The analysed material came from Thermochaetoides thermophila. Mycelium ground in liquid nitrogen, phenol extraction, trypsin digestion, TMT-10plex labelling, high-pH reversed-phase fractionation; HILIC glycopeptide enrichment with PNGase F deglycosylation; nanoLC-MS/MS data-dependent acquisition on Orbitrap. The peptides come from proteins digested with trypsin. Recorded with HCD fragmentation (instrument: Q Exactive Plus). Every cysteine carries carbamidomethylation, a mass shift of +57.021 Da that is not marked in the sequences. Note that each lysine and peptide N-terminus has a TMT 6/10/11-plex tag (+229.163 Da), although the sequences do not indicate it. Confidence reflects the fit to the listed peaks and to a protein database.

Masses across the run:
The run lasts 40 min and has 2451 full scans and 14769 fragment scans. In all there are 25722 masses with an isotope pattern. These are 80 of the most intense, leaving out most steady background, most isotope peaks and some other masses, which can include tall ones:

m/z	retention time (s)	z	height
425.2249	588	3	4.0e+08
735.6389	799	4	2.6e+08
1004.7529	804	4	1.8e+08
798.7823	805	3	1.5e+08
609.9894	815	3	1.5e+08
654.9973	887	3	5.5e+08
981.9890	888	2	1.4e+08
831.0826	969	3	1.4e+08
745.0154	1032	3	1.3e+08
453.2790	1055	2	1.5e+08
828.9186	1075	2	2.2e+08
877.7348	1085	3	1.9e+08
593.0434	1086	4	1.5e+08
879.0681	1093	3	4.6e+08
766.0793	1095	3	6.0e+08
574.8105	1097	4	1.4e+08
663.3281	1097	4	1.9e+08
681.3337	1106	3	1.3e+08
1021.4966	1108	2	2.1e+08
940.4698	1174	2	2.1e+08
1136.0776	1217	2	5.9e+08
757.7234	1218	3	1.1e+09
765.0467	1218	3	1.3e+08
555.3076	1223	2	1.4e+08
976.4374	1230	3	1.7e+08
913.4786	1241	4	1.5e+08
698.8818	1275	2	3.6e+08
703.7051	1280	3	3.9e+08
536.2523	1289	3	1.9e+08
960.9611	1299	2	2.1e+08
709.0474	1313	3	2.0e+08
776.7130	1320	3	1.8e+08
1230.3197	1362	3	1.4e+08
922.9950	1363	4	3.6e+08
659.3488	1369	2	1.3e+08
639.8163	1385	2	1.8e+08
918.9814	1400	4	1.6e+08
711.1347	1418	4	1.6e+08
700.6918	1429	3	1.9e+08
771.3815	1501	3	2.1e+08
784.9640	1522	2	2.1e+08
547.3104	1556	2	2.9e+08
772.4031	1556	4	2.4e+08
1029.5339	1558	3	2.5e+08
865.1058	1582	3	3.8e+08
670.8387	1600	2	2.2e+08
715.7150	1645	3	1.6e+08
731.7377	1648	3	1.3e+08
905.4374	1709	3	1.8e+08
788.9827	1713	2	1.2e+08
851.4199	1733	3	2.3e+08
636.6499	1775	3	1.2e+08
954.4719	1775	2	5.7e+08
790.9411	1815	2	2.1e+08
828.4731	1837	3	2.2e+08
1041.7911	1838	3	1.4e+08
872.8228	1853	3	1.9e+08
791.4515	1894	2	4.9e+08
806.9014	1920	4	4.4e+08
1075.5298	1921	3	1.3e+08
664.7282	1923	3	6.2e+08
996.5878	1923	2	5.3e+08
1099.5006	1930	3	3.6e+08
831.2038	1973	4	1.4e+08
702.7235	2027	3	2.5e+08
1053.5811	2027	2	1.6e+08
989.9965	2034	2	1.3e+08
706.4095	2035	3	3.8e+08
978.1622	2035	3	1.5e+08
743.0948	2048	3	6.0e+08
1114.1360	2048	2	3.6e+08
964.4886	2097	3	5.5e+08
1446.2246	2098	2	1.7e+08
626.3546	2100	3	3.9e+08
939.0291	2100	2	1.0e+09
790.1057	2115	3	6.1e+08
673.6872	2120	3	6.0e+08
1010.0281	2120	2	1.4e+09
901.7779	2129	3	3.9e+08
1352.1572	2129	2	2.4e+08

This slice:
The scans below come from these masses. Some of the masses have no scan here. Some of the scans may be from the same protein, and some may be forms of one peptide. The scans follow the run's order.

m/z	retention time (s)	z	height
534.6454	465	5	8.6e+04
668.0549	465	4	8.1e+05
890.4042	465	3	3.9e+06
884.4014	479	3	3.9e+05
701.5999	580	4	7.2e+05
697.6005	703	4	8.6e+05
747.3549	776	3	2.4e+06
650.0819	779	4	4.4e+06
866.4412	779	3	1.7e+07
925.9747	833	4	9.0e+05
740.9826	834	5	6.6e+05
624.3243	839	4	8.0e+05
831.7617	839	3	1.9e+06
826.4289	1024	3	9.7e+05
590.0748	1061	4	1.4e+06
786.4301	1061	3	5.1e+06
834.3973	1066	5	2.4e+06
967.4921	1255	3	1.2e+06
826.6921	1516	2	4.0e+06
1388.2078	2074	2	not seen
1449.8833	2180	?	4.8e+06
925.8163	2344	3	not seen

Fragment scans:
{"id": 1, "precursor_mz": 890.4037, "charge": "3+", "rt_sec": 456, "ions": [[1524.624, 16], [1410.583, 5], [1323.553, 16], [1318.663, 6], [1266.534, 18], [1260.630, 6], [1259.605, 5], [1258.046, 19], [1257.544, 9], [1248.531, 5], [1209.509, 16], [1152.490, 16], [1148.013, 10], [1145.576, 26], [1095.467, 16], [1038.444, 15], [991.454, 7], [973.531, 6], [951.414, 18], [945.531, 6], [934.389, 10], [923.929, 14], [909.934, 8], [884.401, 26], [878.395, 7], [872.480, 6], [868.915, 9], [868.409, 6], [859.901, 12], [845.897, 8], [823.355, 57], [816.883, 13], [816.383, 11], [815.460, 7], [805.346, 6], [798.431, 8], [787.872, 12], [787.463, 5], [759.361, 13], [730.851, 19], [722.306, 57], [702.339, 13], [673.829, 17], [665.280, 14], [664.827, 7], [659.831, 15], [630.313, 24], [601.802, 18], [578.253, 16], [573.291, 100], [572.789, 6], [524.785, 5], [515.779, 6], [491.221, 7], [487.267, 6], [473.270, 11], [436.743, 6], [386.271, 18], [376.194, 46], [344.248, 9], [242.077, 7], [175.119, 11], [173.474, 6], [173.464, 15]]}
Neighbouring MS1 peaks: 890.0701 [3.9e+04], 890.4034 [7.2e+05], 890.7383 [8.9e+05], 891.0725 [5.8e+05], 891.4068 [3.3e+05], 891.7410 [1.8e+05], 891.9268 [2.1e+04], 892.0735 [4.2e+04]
Leading candidate: RPSSSAGTGN(+0.98)GGSGGGGGSQTGSSDSNR (99%)
Protein: Peptidase A1 domain-containing protein (CTHT_0021410, G0S3I8, Chaetomium thermophilum)
Assignments: y_1 = 175.119 | y_3 = 376.194 | y_4 = 491.221 | y_5 = 578.253 | y_6 = 665.280 | y_7 = 722.306 | y_8 = 823.355 | y_9 = 951.414 | y_10 = 1038.444 | y_11 = 1095.467 | y_12 = 1152.490 | y_13 = 1209.509 | y_14 = 1266.534 | y_15 = 1323.553 | y_16 = 1410.583 | y_18 = 1524.624 | b_1 = 386.271 | b_6 = 815.460 | b_7 = 872.480 | b_7²⁺ = 436.743 | b_8 = 973.531 | b_8²⁺ = 487.267 | b_9²⁺ = 515.779 | b_10 = 1145.576 | b_10²⁺ = 573.291 | b_11²⁺ = 601.802 | b_12²⁺ = 630.313 | b_13²⁺ = 673.829 | b_14²⁺ = 702.339 | b_15²⁺ = 730.851 | b_16²⁺ = 759.361 | b_17²⁺ = 787.872 | b_18²⁺ = 816.383 | b_19²⁺ = 859.901 | b_20²⁺ = 923.929 | y_8-H2O = 805.346 | y_9-NH3 = 934.389 | y_14-H2O = 1248.531 | b_6-NH3 = 798.431 | b_13-H2O²⁺ = 664.827 | a_6 = 787.463 | a_8 = 945.531 | precursor-H2O³⁺ = 884.401 | b_18²⁺ 13C = 816.883

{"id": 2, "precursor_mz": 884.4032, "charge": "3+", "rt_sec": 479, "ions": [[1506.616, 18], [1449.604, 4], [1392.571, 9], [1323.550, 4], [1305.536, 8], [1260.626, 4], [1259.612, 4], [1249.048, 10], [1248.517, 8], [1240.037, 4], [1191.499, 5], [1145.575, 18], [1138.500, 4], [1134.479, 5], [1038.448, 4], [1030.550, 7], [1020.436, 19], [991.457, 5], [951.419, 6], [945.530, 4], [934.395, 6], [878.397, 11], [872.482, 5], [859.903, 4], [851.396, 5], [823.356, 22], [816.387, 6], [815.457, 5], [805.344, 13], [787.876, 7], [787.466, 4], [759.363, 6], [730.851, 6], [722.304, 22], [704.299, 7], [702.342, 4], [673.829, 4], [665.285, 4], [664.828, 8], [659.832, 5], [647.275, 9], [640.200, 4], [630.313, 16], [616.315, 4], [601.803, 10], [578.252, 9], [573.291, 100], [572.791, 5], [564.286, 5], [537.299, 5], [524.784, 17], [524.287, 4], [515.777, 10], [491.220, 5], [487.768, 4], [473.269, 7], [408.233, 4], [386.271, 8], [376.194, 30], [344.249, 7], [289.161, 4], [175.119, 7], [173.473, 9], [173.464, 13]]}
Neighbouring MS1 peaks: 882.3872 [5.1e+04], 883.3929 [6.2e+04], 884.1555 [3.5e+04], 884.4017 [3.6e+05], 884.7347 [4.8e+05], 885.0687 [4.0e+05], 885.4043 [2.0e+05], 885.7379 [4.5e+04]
Against scan 1, the neutral mass is about 18.00 Da lighter. The peaks in common include that scan's y_4, y_5, y_6, y_7, y_8, y_9, y_10 and y_15. Shifted by that mass, divided by the ion's charge: that scan's b_10²⁺ to 564.286, b_13²⁺ to 664.828.
Leading candidate: RPSSSAGTGN(-17.03)GGSGGGGGSQTGSSDSNR (75%)
Protein: Peptidase A1 domain-containing protein (CTHT_0021410, G0S3I8, Chaetomium thermophilum), if the peptide is right
Assignments: y_1 = 175.119 | y_2 = 289.161 | y_3 = 376.194 | y_4 = 491.220 | y_5 = 578.252 | y_6 = 665.285 | y_7 = 722.304 | y_8 = 823.356 | y_9 = 951.419 | y_10 = 1038.448 | y_15 = 1323.550 | b_1 = 386.271 | b_6 = 815.457 | b_6²⁺ = 408.233 | b_7 = 872.482 | b_9 = 1030.550 | b_9²⁺ = 515.777 | b_10²⁺ = 564.286 | b_13²⁺ = 664.828 | b_25²⁺ = 1138.500 | y_6-H2O = 647.275 | y_7-H2O = 704.299 | y_8-H2O = 805.344 | y_9-NH3 = 934.395 | y_10-H2O = 1020.436 | y_12-H2O = 1134.479 | y_13-H2O = 1191.499 | y_14-H2O = 1248.517 | y_15-H2O = 1305.536 | y_16-H2O = 1392.571 | y_17-H2O = 1449.604 | y_18-H2O = 1506.616 | a_6 = 787.466 | precursor-H2O³⁺ = 878.397

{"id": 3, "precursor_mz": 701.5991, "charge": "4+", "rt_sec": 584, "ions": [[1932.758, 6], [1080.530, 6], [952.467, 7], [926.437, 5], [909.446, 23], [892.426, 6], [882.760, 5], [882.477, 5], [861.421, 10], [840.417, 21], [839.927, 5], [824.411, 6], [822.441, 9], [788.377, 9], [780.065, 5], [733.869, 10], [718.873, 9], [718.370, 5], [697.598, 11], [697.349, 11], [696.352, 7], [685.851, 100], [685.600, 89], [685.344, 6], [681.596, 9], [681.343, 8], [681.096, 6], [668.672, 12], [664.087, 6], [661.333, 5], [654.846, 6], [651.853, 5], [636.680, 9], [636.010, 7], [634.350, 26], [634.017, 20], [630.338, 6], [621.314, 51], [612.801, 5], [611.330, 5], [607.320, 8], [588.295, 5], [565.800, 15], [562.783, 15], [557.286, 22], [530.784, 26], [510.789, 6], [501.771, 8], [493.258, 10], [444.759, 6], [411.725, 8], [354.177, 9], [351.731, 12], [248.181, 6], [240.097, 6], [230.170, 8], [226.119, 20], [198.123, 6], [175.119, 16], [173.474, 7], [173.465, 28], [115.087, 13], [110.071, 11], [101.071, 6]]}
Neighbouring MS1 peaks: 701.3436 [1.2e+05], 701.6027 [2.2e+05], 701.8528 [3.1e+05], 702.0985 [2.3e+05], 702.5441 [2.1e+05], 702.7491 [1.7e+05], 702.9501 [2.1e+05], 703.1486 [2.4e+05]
Leading candidate: KDSSGSSNSQQN(+0.98)GDKEM(+15.99)GSR (85%)
Protein: Putative Ap-1-like transcription factor (CTHT_0041340, G0SA83, Chaetomium thermophilum)
Assignments: y_1 = 175.119 | y_8²⁺ = 562.783 | b_2²⁺ = 351.731 | b_6²⁺ = 510.789 | b_8²⁺ = 611.330 | b_9²⁺ = 654.846 | b_10²⁺ = 718.873 | b_12²⁺ = 840.417 | b_14²⁺ = 926.437 | b_16³⁺ = 780.065 | y_8-CH4SO²⁺ = 530.784 | precursor-CH4SO⁴⁺ = 685.600 | precursor-NH3⁴⁺ = 697.349 | Q immonium = 101.071 | tag ion = 230.170 | precursor-CH4SO⁴⁺ 13C = 685.851 | precursor-NH3⁴⁺ 13C = 697.598

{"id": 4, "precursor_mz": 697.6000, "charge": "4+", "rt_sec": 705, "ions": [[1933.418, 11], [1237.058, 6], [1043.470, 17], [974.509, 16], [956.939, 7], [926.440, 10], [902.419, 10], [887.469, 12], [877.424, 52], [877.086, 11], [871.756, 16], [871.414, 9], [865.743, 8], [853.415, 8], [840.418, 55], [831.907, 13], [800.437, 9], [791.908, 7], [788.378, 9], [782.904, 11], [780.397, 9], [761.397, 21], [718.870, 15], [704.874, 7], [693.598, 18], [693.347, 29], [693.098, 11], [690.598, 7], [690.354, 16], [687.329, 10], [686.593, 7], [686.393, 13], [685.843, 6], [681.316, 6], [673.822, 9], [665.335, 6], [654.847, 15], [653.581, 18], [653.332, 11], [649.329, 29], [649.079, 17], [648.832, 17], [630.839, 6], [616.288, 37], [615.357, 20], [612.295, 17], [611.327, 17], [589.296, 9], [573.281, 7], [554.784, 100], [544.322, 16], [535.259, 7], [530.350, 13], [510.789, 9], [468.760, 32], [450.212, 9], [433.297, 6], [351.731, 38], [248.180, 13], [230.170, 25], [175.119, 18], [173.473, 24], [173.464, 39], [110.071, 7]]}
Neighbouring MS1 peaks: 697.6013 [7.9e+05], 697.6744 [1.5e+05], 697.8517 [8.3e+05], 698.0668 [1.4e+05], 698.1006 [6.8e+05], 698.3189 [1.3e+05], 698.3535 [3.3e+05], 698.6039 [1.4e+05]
Against scan 3, the neutral mass is about 16.00 Da lighter. Shared peaks include scan 3's b_2²⁺, b_6²⁺, b_8²⁺, b_9²⁺, b_10²⁺, b_12²⁺, b_14²⁺ and y_1. Shifted by that mass, divided by the ion's charge: that scan's y_8²⁺ to 554.784.
Leading candidate: KDSSGSSNSQQN(+0.98)GDKEMGSR (99%)
Protein: Putative Ap-1-like transcription factor (CTHT_0041340, G0SA83, Chaetomium thermophilum)
Assignments: y_1 = 175.119 | y_4 = 450.212 | y_6²⁺ = 468.760 | y_8²⁺ = 554.784 | y_9²⁺ = 612.295 | y_18²⁺ = 1043.470 | b_2²⁺ = 351.731 | b_6²⁺ = 510.789 | b_8²⁺ = 611.327 | b_9²⁺ = 654.847 | b_10²⁺ = 718.870 | b_11²⁺ = 782.904 | b_12²⁺ = 840.418 | b_14²⁺ = 926.440 | b_19³⁺ = 871.756 | b_12-NH3²⁺ = 831.907 | precursor-H2O⁴⁺ = 693.098 | precursor-NH3⁴⁺ = 693.347 | tag ion = 230.170 | precursor-NH3⁴⁺ 13C = 693.598

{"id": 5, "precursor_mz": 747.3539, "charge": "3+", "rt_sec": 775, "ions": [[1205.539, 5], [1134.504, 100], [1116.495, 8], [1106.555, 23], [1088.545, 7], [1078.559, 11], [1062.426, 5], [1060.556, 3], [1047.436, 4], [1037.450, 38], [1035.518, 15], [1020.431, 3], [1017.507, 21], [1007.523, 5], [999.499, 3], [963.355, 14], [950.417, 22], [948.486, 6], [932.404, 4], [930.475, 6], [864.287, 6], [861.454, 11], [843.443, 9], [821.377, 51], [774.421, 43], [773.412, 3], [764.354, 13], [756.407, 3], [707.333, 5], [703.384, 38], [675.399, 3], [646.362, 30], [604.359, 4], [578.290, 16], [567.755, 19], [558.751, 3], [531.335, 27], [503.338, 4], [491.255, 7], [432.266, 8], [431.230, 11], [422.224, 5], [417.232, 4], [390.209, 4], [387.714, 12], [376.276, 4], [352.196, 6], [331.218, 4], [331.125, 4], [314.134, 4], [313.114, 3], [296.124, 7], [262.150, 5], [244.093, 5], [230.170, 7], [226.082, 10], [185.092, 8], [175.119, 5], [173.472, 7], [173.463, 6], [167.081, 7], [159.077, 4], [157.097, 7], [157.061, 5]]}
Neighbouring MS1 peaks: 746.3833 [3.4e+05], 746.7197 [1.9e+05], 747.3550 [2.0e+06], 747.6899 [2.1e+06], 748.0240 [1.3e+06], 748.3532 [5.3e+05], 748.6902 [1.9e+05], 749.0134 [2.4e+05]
Leading candidate: TTVN(+0.98)GASSSAPSEGGESTQSR (99%)
Protein: Nucleoporin NUP152 (NUP152, G0SDP9, Chaetomium thermophilum)
Assignments: y_1 = 175.119 | y_2 = 262.150 | y_3 = 390.209 | y_4 = 491.255 | y_5 = 578.290 | y_6 = 707.333 | y_7 = 764.354 | y_8 = 821.377 | y_9 = 950.417 | y_10 = 1037.450 | y_11 = 1134.504 | y_11²⁺ = 567.755 | y_12 = 1205.539 | b_1 = 331.218 | b_2 = 432.266 | b_3 = 531.335 | b_4 = 646.362 | b_5 = 703.384 | b_6 = 774.421 | b_7 = 861.454 | b_8 = 948.486 | b_9 = 1035.518 | b_10 = 1106.555 | y_9-H2O = 932.404 | y_10-NH3 = 1020.431 | y_11-H2O = 1116.495 | y_11-H2O²⁺ = 558.751 | b_6-H2O = 756.407 | b_7-H2O = 843.443 | b_8-H2O = 930.475 | b_9-H2O = 1017.507 | b_10-H2O = 1088.545 | a_3 = 503.338 | a_9 = 1007.523 | a_10 = 1078.559 | internal PS-CO = 157.097 | internal AS = 159.077 | internal PS-H2O = 167.081 | internal PS = 185.092 | internal N(+0.98)GA = 244.093 | internal PSE-H2O = 296.124 | internal PSE = 314.134 | internal N(+0.98)GAS = 331.125 | tag ion = 230.170

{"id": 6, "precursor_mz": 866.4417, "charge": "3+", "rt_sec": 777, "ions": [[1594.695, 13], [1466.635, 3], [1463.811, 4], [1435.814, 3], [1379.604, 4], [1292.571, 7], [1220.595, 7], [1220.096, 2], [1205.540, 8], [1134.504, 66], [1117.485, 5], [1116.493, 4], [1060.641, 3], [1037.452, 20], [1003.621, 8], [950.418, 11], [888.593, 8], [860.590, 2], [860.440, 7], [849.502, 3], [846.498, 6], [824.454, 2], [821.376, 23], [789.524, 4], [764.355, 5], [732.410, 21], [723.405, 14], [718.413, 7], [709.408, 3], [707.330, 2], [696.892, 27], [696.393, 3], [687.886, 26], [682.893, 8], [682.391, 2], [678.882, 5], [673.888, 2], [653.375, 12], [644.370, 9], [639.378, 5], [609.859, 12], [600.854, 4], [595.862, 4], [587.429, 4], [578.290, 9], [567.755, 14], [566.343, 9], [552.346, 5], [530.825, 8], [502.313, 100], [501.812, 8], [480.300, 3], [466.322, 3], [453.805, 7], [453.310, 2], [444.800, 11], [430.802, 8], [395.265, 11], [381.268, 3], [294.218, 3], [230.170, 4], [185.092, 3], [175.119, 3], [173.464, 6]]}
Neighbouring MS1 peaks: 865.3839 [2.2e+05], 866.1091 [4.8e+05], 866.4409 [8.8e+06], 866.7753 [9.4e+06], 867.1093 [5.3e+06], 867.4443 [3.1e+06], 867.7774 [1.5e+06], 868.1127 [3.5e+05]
Relative to scan 5, the neutral mass is about 357.26 Da heavier. Shared peaks include that scan's y_6, y_7, y_8, y_9, y_10, y_11, y_11²⁺ and y_12. Shifted by that mass: that scan's b_2 to 789.524 (b_3 here), b_3 to 888.593 (b_4 here), b_4 to 1003.621 (b_5 here), b_5 to 1060.641 (b_6 here), b_10 to 1463.811 (b_11 here).
Leading candidate: KTTVN(+0.98)GASSSAPSEGGESTQSR (99%)
Protein: Nucleoporin NUP152 (NUP152, G0SDP9, Chaetomium thermophilum)
Assignments: y_1 = 175.119 | y_5 = 578.290 | y_6 = 707.330 | y_7 = 764.355 | y_8 = 821.376 | y_9 = 950.418 | y_10 = 1037.452 | y_11 = 1134.504 | y_11²⁺ = 567.755 | y_12 = 1205.540 | y_13 = 1292.571 | y_14 = 1379.604 | y_15 = 1466.635 | y_17 = 1594.695 | b_1 = 587.429 | b_1²⁺ = 294.218 | b_3 = 789.524 | b_3²⁺ = 395.265 | b_4 = 888.593 | b_4²⁺ = 444.800 | b_5 = 1003.621 | b_5²⁺ = 502.313 | b_6 = 1060.641 | b_6²⁺ = 530.825 | b_7²⁺ = 566.343 | b_8²⁺ = 609.859 | b_9²⁺ = 653.375 | b_10²⁺ = 696.892 | b_11 = 1463.811 | b_11²⁺ = 732.410 | b_13²⁺ = 824.454 | y_11-H2O = 1116.493 | y_11-NH3 = 1117.485 | b_8-H2O²⁺ = 600.854 | b_9-H2O²⁺ = 644.370 | b_10-H2O²⁺ = 687.886 | b_11-H2O²⁺ = 723.405 | a_11 = 1435.814 | precursor-H2O³⁺ = 860.440 | internal PS = 185.092 | tag ion = 230.170

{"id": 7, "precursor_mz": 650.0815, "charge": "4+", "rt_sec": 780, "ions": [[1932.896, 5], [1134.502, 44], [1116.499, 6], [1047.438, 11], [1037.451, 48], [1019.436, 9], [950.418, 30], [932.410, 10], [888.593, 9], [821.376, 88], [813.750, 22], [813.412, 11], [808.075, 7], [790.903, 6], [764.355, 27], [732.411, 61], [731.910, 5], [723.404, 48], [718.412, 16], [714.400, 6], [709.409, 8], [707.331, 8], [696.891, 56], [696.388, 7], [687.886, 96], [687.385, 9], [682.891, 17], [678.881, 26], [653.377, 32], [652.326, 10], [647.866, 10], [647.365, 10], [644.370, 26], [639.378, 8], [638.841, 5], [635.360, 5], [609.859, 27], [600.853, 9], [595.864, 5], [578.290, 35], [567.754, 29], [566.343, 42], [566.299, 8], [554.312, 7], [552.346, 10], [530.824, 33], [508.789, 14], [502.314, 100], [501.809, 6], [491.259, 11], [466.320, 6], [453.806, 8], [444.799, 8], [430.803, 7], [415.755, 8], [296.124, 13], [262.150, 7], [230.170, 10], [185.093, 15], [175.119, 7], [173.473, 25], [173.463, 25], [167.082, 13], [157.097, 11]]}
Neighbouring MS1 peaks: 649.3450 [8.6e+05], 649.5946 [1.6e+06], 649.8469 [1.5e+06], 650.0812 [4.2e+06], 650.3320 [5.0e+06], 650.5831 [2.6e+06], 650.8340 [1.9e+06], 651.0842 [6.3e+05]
The same neutral mass as scan 6, in a different charge state and at about the same time. Recurring here: scan 6's y_5, y_6, y_7, y_8, y_9, y_10, y_11 and y_11²⁺.
Leading candidate: KTTVN(+0.98)GASSSAPSEGGESTQSR (99%)
Protein: Nucleoporin NUP152 (NUP152, G0SDP9, Chaetomium thermophilum)
Assignments: y_1 = 175.119 | y_2 = 262.150 | y_4 = 491.259 | y_5 = 578.290 | y_6 = 707.331 | y_7 = 764.355 | y_8 = 821.376 | y_9 = 950.418 | y_10 = 1037.451 | y_11 = 1134.502 | y_11²⁺ = 567.754 | b_4 = 888.593 | b_4²⁺ = 444.799 | b_5²⁺ = 502.314 | b_6²⁺ = 530.824 | b_7²⁺ = 566.343 | b_8²⁺ = 609.859 | b_9²⁺ = 653.377 | b_10²⁺ = 696.891 | b_11²⁺ = 732.411 | y_9-H2O = 932.410 | y_10-H2O = 1019.436 | y_11-H2O = 1116.499 | b_8-H2O²⁺ = 600.853 | b_9-H2O²⁺ = 644.370 | b_10-H2O²⁺ = 687.886 | b_11-H2O²⁺ = 723.404 | internal PS-CO = 157.097 | internal PS-H2O = 167.082 | internal PS = 185.093 | tag ion = 230.170

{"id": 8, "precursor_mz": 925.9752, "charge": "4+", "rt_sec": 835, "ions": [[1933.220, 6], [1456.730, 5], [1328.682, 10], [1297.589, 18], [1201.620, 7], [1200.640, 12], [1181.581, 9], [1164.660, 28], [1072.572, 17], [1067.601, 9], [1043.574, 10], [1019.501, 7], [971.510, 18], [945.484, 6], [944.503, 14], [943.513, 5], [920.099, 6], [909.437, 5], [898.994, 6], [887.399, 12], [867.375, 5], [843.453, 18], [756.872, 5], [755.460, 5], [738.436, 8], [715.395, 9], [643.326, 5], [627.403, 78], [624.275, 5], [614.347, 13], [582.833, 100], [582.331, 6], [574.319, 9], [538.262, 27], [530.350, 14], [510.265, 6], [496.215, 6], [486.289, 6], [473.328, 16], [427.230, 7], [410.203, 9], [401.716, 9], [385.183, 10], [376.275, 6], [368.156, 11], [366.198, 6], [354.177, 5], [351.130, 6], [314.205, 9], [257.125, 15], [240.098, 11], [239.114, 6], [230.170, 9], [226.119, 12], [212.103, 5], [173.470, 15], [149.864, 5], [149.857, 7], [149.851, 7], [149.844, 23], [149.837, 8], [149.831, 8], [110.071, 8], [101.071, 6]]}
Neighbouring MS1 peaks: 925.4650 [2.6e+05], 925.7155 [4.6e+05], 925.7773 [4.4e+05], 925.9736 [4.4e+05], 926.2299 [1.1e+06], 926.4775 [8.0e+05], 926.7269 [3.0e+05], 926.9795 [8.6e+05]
Leading candidate: QQQTQQTQQQQQQQQSQPQPPSQQPGPK (99%)
Protein: Putative LAS seventeen-binding protein (CTHT_0039000, G0S3V3, Chaetomium thermophilum)
Assignments: y_1 = 376.275 | y_2 = 473.328 | y_3 = 530.350 | y_4 = 627.403 | y_4²⁺ = 314.205 | y_5 = 755.460 | y_8 = 1067.601 | y_9 = 1164.660 | y_9²⁺ = 582.833 | b_2 = 486.289 | b_3 = 614.347 | b_4 = 715.395 | b_5 = 843.453 | b_6 = 971.510 | b_9 = 1328.682 | b_10 = 1456.730 | y_5-NH3 = 738.436 | y_9-NH3²⁺ = 574.319 | a_6 = 943.513 | internal QP = 226.119 | internal QQ = 257.125 | internal QPQ = 354.177 | internal QQQ = 385.183 | internal QPPS = 410.203 | internal PPSQQ = 538.262 | Q immonium = 101.071 | tag ion = 230.170

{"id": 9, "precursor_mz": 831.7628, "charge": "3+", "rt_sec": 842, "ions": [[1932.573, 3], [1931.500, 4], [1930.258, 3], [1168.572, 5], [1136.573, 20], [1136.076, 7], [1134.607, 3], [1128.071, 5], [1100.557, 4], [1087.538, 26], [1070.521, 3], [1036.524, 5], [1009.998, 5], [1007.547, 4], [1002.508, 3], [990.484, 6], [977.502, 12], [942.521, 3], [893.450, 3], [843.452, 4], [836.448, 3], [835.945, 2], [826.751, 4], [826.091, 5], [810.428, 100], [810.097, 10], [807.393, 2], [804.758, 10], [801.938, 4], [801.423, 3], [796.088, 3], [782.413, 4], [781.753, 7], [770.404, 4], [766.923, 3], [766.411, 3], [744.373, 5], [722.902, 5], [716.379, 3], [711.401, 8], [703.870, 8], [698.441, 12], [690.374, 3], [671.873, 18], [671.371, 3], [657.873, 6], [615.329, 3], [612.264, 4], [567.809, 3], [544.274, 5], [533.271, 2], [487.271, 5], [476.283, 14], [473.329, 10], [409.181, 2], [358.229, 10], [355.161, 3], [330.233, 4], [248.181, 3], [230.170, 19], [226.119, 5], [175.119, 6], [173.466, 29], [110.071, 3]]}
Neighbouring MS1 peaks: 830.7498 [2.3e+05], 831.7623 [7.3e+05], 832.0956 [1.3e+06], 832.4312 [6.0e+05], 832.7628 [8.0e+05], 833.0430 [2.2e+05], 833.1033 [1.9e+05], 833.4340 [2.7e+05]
Leading candidate: QEQEM(+15.99)ASKPPSQSDITSR (99%)
Protein: Uncharacterized protein (CTHT_0046390, G0S9M1, Chaetomium thermophilum)
Assignments: y_1 = 175.119 | y_4 = 476.283 | y_9 = 990.484 | y_10 = 1087.538 | y_10²⁺ = 544.274 | y_11²⁺ = 722.902 | y_12²⁺ = 766.411 | y_13²⁺ = 801.938 | b_1 = 358.229 | b_2 = 487.271 | b_3 = 615.329 | b_4 = 744.373 | b_8²⁺ = 703.870 | y_10-NH3 = 1070.521 | a_1 = 330.233 | a_4 = 716.379 | precursor-CH4SO³⁺ = 810.428 | precursor-NH3³⁺ = 826.091 | internal PPSQSD = 612.264 | tag ion = 230.170

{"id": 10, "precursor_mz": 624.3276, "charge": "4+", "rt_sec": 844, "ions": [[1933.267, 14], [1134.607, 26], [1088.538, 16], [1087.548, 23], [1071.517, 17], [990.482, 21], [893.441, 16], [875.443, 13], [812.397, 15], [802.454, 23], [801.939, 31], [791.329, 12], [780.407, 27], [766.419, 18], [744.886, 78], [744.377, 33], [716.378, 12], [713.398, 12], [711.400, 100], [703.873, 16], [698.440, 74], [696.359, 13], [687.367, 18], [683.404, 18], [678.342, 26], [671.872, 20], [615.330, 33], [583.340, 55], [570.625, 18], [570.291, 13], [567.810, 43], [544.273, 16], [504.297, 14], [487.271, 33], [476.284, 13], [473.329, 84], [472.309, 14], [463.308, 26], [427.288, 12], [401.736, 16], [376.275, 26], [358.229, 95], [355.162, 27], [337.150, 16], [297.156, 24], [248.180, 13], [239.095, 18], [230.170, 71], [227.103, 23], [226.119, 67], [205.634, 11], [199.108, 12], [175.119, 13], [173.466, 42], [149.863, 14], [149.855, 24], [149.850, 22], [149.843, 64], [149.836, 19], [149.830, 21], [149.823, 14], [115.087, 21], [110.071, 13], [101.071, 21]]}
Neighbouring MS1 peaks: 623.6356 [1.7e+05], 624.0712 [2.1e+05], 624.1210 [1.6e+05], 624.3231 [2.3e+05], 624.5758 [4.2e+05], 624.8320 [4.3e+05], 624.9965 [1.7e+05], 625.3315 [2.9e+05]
Leading candidate: QEQEM(+15.99)ASKPPSQSDITSR picked at isotope +1 (99%)
Protein: Uncharacterized protein (CTHT_0046390, G0S9M1, Chaetomium thermophilum)
Assignments: y_1 = 175.119 | y_4 = 476.284 | y_6 = 678.342 | y_8 = 893.441 | y_9 = 990.482 | y_10 = 1087.548 | y_10²⁺ = 544.273 | y_12²⁺ = 766.419 | y_13²⁺ = 801.939 | b_1 = 358.229 | b_2 = 487.271 | b_3 = 615.330 | b_4 = 744.377 | b_8²⁺ = 703.873 | a_4 = 716.378 | Q immonium = 101.071 | tag ion = 230.170

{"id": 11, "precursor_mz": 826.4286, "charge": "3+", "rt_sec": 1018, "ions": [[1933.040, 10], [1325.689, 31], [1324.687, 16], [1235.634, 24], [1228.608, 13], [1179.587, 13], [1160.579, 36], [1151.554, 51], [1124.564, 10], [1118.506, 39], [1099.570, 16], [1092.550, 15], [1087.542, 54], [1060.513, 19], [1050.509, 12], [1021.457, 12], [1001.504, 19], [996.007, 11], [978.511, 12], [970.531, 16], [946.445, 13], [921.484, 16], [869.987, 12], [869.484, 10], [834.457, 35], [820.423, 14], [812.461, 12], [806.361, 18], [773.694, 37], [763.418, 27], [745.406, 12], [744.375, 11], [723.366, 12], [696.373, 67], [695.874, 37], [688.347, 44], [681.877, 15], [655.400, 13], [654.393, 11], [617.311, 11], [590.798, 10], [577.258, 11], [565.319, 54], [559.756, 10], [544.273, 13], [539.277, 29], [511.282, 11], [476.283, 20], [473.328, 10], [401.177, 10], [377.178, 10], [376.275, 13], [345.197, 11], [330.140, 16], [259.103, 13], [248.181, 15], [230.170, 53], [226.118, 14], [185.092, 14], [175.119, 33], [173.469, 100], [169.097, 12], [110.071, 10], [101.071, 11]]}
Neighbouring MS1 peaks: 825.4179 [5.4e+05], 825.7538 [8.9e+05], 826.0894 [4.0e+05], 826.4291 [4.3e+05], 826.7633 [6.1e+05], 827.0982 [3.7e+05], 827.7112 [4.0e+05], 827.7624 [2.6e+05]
Relative to scan 9, this peptide measures about 16.00 Da lighter. Shared peaks include scan 9's b_4, y_1, y_4, y_10 and y_10²⁺. Shifted by that mass, divided by the ion's charge: that scan's b_8²⁺ to 695.874.
Leading candidate: QEQEMASKPPSQSDITSR (90%)
Protein: Uncharacterized protein (CTHT_0046390, G0S9M1, Chaetomium thermophilum)
Assignments: y_1 = 175.119 | y_4 = 476.283 | y_10 = 1087.542 | y_10²⁺ = 544.273 | y_16²⁺ = 996.007 | b_4 = 744.375 | b_6 = 946.445 | b_8²⁺ = 695.874 | b_14²⁺ = 1001.504 | b_16-H2O²⁺ = 1099.570 | precursor-H2O³⁺ = 820.423 | Q immonium = 101.071 | tag ion = 230.170

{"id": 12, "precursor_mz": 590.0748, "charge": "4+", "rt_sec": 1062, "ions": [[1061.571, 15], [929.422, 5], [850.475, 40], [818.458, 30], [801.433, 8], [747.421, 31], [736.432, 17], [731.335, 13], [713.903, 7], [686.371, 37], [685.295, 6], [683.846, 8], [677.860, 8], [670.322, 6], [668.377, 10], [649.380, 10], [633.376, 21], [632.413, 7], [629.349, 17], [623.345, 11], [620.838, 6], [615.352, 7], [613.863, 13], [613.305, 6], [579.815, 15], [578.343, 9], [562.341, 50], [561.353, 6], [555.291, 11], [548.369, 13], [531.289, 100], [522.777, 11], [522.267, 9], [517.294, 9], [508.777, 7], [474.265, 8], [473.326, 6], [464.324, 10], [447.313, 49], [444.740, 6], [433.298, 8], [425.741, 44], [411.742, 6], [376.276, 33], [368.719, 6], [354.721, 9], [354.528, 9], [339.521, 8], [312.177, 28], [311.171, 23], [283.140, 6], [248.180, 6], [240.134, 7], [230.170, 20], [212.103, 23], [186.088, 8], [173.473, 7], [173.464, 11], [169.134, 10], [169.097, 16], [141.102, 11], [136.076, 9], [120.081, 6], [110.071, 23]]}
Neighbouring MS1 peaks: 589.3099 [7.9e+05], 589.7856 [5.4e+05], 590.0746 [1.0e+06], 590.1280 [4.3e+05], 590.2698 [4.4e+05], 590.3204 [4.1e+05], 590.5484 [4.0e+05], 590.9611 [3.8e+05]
Leading candidate: AAHNINPNPVNPAANADAK (99%)
Protein: Uncharacterized protein (CTHT_0011220, G0S0U0, Chaetomium thermophilum)
Assignments: y_1 = 376.276 | y_2 = 447.313 | y_3 = 562.341 | y_4 = 633.376 | y_5 = 747.421 | y_6 = 818.458 | b_4 = 623.345 | b_4²⁺ = 312.177 | b_5 = 736.432 | b_5²⁺ = 368.719 | b_6 = 850.475 | b_6²⁺ = 425.741 | b_7²⁺ = 474.265 | b_8 = 1061.571 | b_8²⁺ = 531.289 | b_9²⁺ = 579.815 | b_10²⁺ = 629.349 | b_11²⁺ = 686.371 | y_6-NH3 = 801.433 | b_8-NH3²⁺ = 522.777 | b_10-NH3²⁺ = 620.838 | b_11-NH3²⁺ = 677.860 | internal PA-CO = 141.102 | internal PA = 169.097 | internal AN = 186.088 | internal NP = 212.103 | internal PAA = 240.134 | internal NPA = 283.140 | internal NPV = 311.171 | internal PNPVN = 522.267 | H immonium = 110.071 | tag ion = 230.170

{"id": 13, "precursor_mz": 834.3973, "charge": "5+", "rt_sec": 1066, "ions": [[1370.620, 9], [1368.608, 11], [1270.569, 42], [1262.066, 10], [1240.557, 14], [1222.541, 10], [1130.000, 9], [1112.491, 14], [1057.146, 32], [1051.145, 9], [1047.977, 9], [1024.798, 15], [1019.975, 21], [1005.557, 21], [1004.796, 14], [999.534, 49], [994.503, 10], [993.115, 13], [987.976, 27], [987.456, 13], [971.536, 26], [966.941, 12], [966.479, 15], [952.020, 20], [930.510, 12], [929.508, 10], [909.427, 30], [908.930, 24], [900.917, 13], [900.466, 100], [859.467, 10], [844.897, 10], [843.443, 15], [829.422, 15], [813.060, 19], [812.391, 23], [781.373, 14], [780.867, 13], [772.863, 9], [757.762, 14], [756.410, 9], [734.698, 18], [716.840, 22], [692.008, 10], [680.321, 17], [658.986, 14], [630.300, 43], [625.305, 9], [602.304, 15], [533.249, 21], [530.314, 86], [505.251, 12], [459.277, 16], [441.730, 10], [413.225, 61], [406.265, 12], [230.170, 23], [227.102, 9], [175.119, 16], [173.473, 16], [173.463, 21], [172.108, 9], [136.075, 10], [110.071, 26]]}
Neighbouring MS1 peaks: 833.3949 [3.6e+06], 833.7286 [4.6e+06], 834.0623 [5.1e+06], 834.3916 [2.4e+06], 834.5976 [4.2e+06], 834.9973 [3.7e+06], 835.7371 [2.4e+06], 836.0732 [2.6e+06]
Leading candidate: TQAPESGVPPSGPGHPGQYYDQQQGGYYGGPRPDHTR (90%)
Protein: non-specific serine/threonine protein kinase (CTHT_0007310, G0RYN4, Chaetomium thermophilum)
Assignments: y_1 = 175.119 | y_3 = 413.225 | y_5 = 625.305 | y_13²⁺ = 716.840 | y_14²⁺ = 780.867 | y_15²⁺ = 844.897 | y_16²⁺ = 908.930 | y_18²⁺ = 1047.977 | y_22²⁺ = 1270.569 | y_28³⁺ = 1024.798 | y_29³⁺ = 1057.146 | b_2 = 459.277 | b_3 = 530.314 | b_5 = 756.410 | b_6 = 843.443 | b_7 = 900.466 | b_8 = 999.534 | y_22-NH3²⁺ = 1262.066 | a_8 = 971.536 | internal PE = 227.102 | internal PSGPGH = 533.249 | H immonium = 110.071 | Y immonium = 136.075 | tag ion = 230.170 | y_14²⁺ 13C = 781.373 | y_16²⁺ 13C = 909.427

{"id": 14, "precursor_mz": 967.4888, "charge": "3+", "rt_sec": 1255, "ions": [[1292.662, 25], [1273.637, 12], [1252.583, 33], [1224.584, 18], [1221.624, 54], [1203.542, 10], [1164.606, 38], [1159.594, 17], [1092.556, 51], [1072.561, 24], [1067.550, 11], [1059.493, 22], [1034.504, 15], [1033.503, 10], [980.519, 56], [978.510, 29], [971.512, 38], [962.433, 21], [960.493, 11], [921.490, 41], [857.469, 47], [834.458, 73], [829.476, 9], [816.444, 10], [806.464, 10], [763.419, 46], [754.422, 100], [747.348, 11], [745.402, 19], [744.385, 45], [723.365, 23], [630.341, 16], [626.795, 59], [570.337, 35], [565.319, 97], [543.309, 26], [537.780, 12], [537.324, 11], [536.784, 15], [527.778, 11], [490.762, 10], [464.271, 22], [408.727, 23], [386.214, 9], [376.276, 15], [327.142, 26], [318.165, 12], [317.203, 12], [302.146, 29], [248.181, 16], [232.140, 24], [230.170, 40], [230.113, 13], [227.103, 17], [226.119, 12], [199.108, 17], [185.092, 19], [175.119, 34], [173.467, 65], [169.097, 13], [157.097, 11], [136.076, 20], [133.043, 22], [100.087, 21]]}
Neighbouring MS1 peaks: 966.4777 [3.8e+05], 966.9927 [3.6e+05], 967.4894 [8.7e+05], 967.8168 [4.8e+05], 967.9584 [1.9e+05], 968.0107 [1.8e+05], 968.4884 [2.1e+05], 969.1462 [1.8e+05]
Leading candidate: NAQSNLNTSTQGYAGPSPEPSPGLQR (90%)
Protein: non-specific serine/threonine protein kinase (CTHT_0007310, G0RYN4, Chaetomium thermophilum)
Assignments: y_1 = 175.119 | y_5 = 570.337 | y_7 = 754.422 | y_9 = 980.519 | y_9²⁺ = 490.762 | y_10 = 1067.550 | y_11 = 1164.606 | y_12 = 1221.624 | y_13 = 1292.662 | b_3 = 543.309 | b_4 = 630.341 | b_5 = 744.385 | b_6 = 857.469 | b_7 = 971.512 | b_8 = 1072.561 | b_9 = 1159.594 | a_6 = 829.476 | internal AGP = 226.119 | Y immonium = 136.076 | tag ion = 230.170

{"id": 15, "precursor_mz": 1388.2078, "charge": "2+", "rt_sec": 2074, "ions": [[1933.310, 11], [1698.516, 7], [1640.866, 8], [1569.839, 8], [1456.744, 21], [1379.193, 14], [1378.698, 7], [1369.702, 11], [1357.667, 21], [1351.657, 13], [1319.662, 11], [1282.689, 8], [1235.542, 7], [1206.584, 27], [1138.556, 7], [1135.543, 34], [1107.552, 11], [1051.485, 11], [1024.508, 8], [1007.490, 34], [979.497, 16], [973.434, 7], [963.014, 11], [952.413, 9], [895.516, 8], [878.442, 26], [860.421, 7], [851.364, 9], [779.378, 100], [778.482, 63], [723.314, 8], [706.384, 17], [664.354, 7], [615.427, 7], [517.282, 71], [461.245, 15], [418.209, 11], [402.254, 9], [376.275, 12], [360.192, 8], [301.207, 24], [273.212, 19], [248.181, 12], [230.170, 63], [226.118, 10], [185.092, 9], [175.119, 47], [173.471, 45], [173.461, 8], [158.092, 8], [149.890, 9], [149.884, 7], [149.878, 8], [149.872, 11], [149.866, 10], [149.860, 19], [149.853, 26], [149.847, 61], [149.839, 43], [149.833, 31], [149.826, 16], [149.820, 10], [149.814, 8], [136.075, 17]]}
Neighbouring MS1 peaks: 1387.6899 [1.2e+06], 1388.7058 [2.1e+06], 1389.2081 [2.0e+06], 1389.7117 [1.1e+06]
Leading candidate: ATDFDVEQALSSTTNAN(+0.98)YTLIIR picked at isotope +2 (85%)
Protein: Uncharacterized protein (CTHT_0011220, G0S0U0, Chaetomium thermophilum)
Assignments: y_1 = 175.119 | y_6 = 778.482 | b_1 = 301.207 | b_2 = 402.254 | b_3 = 517.282 | b_4 = 664.354 | b_5 = 779.378 | b_6 = 878.442 | b_7 = 1007.490 | b_8 = 1135.543 | b_9 = 1206.584 | b_10 = 1319.662 | y_1-NH3 = 158.092 | a_1 = 273.212 | a_7 = 979.497 | a_8 = 1107.552 | precursor-NH3²⁺ = 1378.698 | Y immonium = 136.075 | tag ion = 230.170 | precursor-NH3²⁺ 13C = 1379.193

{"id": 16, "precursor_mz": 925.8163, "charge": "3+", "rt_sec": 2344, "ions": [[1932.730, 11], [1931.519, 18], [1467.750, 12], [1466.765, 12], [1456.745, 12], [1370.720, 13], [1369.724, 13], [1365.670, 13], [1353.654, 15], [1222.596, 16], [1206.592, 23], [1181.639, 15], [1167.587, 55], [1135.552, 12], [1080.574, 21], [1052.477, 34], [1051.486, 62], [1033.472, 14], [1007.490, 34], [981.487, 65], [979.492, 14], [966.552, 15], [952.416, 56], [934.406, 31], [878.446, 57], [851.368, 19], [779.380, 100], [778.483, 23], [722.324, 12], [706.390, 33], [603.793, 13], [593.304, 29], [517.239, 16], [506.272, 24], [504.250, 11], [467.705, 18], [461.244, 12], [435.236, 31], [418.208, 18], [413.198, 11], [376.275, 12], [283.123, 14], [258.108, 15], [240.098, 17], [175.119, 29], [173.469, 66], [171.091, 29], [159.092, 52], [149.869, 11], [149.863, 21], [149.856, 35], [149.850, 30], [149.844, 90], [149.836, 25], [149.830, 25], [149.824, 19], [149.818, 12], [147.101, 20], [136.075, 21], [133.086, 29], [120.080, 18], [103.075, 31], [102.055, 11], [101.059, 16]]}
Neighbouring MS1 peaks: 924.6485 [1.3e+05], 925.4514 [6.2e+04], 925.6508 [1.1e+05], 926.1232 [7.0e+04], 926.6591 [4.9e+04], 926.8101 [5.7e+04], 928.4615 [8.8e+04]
Leading candidate: ATDFDVEQALSSTTNANYTLIIR picked at isotope +3 (75%) or ATDFDVEQALSSTTNAN(+0.98)YTLIIR picked at isotope +2 (10%)
Protein: Uncharacterized protein (CTHT_0011220, G0S0U0, Chaetomium thermophilum)
Assignments, taking the likeliest candidate: y_1 = 175.119 | y_6 = 778.483 | b_5 = 779.380 | b_6 = 878.446 | b_7 = 1007.490 | b_8 = 1135.552 | b_9 = 1206.592 | a_7 = 979.492 | E immonium = 102.055 | F immonium = 120.080 | Y immonium = 136.075

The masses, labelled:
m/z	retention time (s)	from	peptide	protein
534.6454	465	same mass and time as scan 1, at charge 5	RPSSSAGTGN(+0.98)GGSGGGGGSQTGSSDSNR	Peptidase A1 domain-containing protein (G0S3I8)
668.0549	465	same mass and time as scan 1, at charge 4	RPSSSAGTGN(+0.98)GGSGGGGGSQTGSSDSNR	Peptidase A1 domain-containing protein (G0S3I8)
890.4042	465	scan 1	RPSSSAGTGN(+0.98)GGSGGGGGSQTGSSDSNR	Peptidase A1 domain-containing protein (G0S3I8)
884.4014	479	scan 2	RPSSSAGTGN(-17.03)GGSGGGGGSQTGSSDSNR (uncertain)	Peptidase A1 domain-containing protein (G0S3I8), if the peptide is right
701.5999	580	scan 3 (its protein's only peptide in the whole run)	KDSSGSSNSQQN(+0.98)GDKEM(+15.99)GSR	Putative Ap-1-like transcription factor (G0SA83) (rests on one peptide)
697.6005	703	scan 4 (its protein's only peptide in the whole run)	KDSSGSSNSQQN(+0.98)GDKEMGSR	Putative Ap-1-like transcription factor (G0SA83) (rests on one peptide)
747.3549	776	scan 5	TTVN(+0.98)GASSSAPSEGGESTQSR	NUP152
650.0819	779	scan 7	KTTVN(+0.98)GASSSAPSEGGESTQSR	NUP152
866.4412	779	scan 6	KTTVN(+0.98)GASSSAPSEGGESTQSR	NUP152
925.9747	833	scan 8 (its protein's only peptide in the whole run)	QQQTQQTQQQQQQQQSQPQPPSQQPGPK	Putative LAS seventeen-binding protein (G0S3V3) (rests on one peptide)
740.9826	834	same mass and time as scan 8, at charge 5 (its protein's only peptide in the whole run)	QQQTQQTQQQQQQQQSQPQPPSQQPGPK	Putative LAS seventeen-binding protein (G0S3V3) (rests on one peptide)
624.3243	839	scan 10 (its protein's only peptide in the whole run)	QEQEM(+15.99)ASKPPSQSDITSR picked at isotope +1	Uncharacterized protein (G0S9M1) (rests on one peptide)
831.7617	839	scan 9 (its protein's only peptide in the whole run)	QEQEM(+15.99)ASKPPSQSDITSR	Uncharacterized protein (G0S9M1) (rests on one peptide)
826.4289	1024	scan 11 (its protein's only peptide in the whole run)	QEQEMASKPPSQSDITSR	Uncharacterized protein (G0S9M1) (rests on one peptide)
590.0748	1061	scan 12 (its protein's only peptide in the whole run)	AAHNINPNPVNPAANADAK	Uncharacterized protein (G0S0U0) (rests on one peptide)
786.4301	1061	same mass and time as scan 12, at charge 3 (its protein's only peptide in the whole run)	AAHNINPNPVNPAANADAK	Uncharacterized protein (G0S0U0) (rests on one peptide)
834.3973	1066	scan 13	TQAPESGVPPSGPGHPGQYYDQQQGGYYGGPRPDHTR	non-specific serine/threonine protein kinase (G0RYN4)
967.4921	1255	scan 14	NAQSNLNTSTQGYAGPSPEPSPGLQR	non-specific serine/threonine protein kinase (G0RYN4)
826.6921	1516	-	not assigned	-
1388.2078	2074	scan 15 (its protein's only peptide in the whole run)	ATDFDVEQALSSTTNAN(+0.98)YTLIIR picked at isotope +2	Uncharacterized protein (G0S0U0) (rests on one peptide)
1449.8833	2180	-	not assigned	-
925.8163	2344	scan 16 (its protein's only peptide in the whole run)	ATDFDVEQALSSTTNANYTLIIR picked at isotope +3 (uncertain)	Uncharacterized protein (G0S0U0) (rests on one peptide)

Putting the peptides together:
- Scans 5, 6 and 7: 2 peptides of Nucleoporin NUP152 (NUP152, G0SDP9, Chaetomium thermophilum). These scans cover residues 506-527 of its 1463 residues.
- Scans 12, 15 and 16: 2 peptides of Uncharacterized protein (CTHT_0011220, G0S0U0, Chaetomium thermophilum). These scans cover residues 152-170 and 270-292 of its 461 residues.
- Scans 13 and 14: 2 peptides of non-specific serine/threonine protein kinase (CTHT_0007310, G0RYN4, Chaetomium thermophilum). These scans cover residues 112-137 and 146-182 of its 899 residues.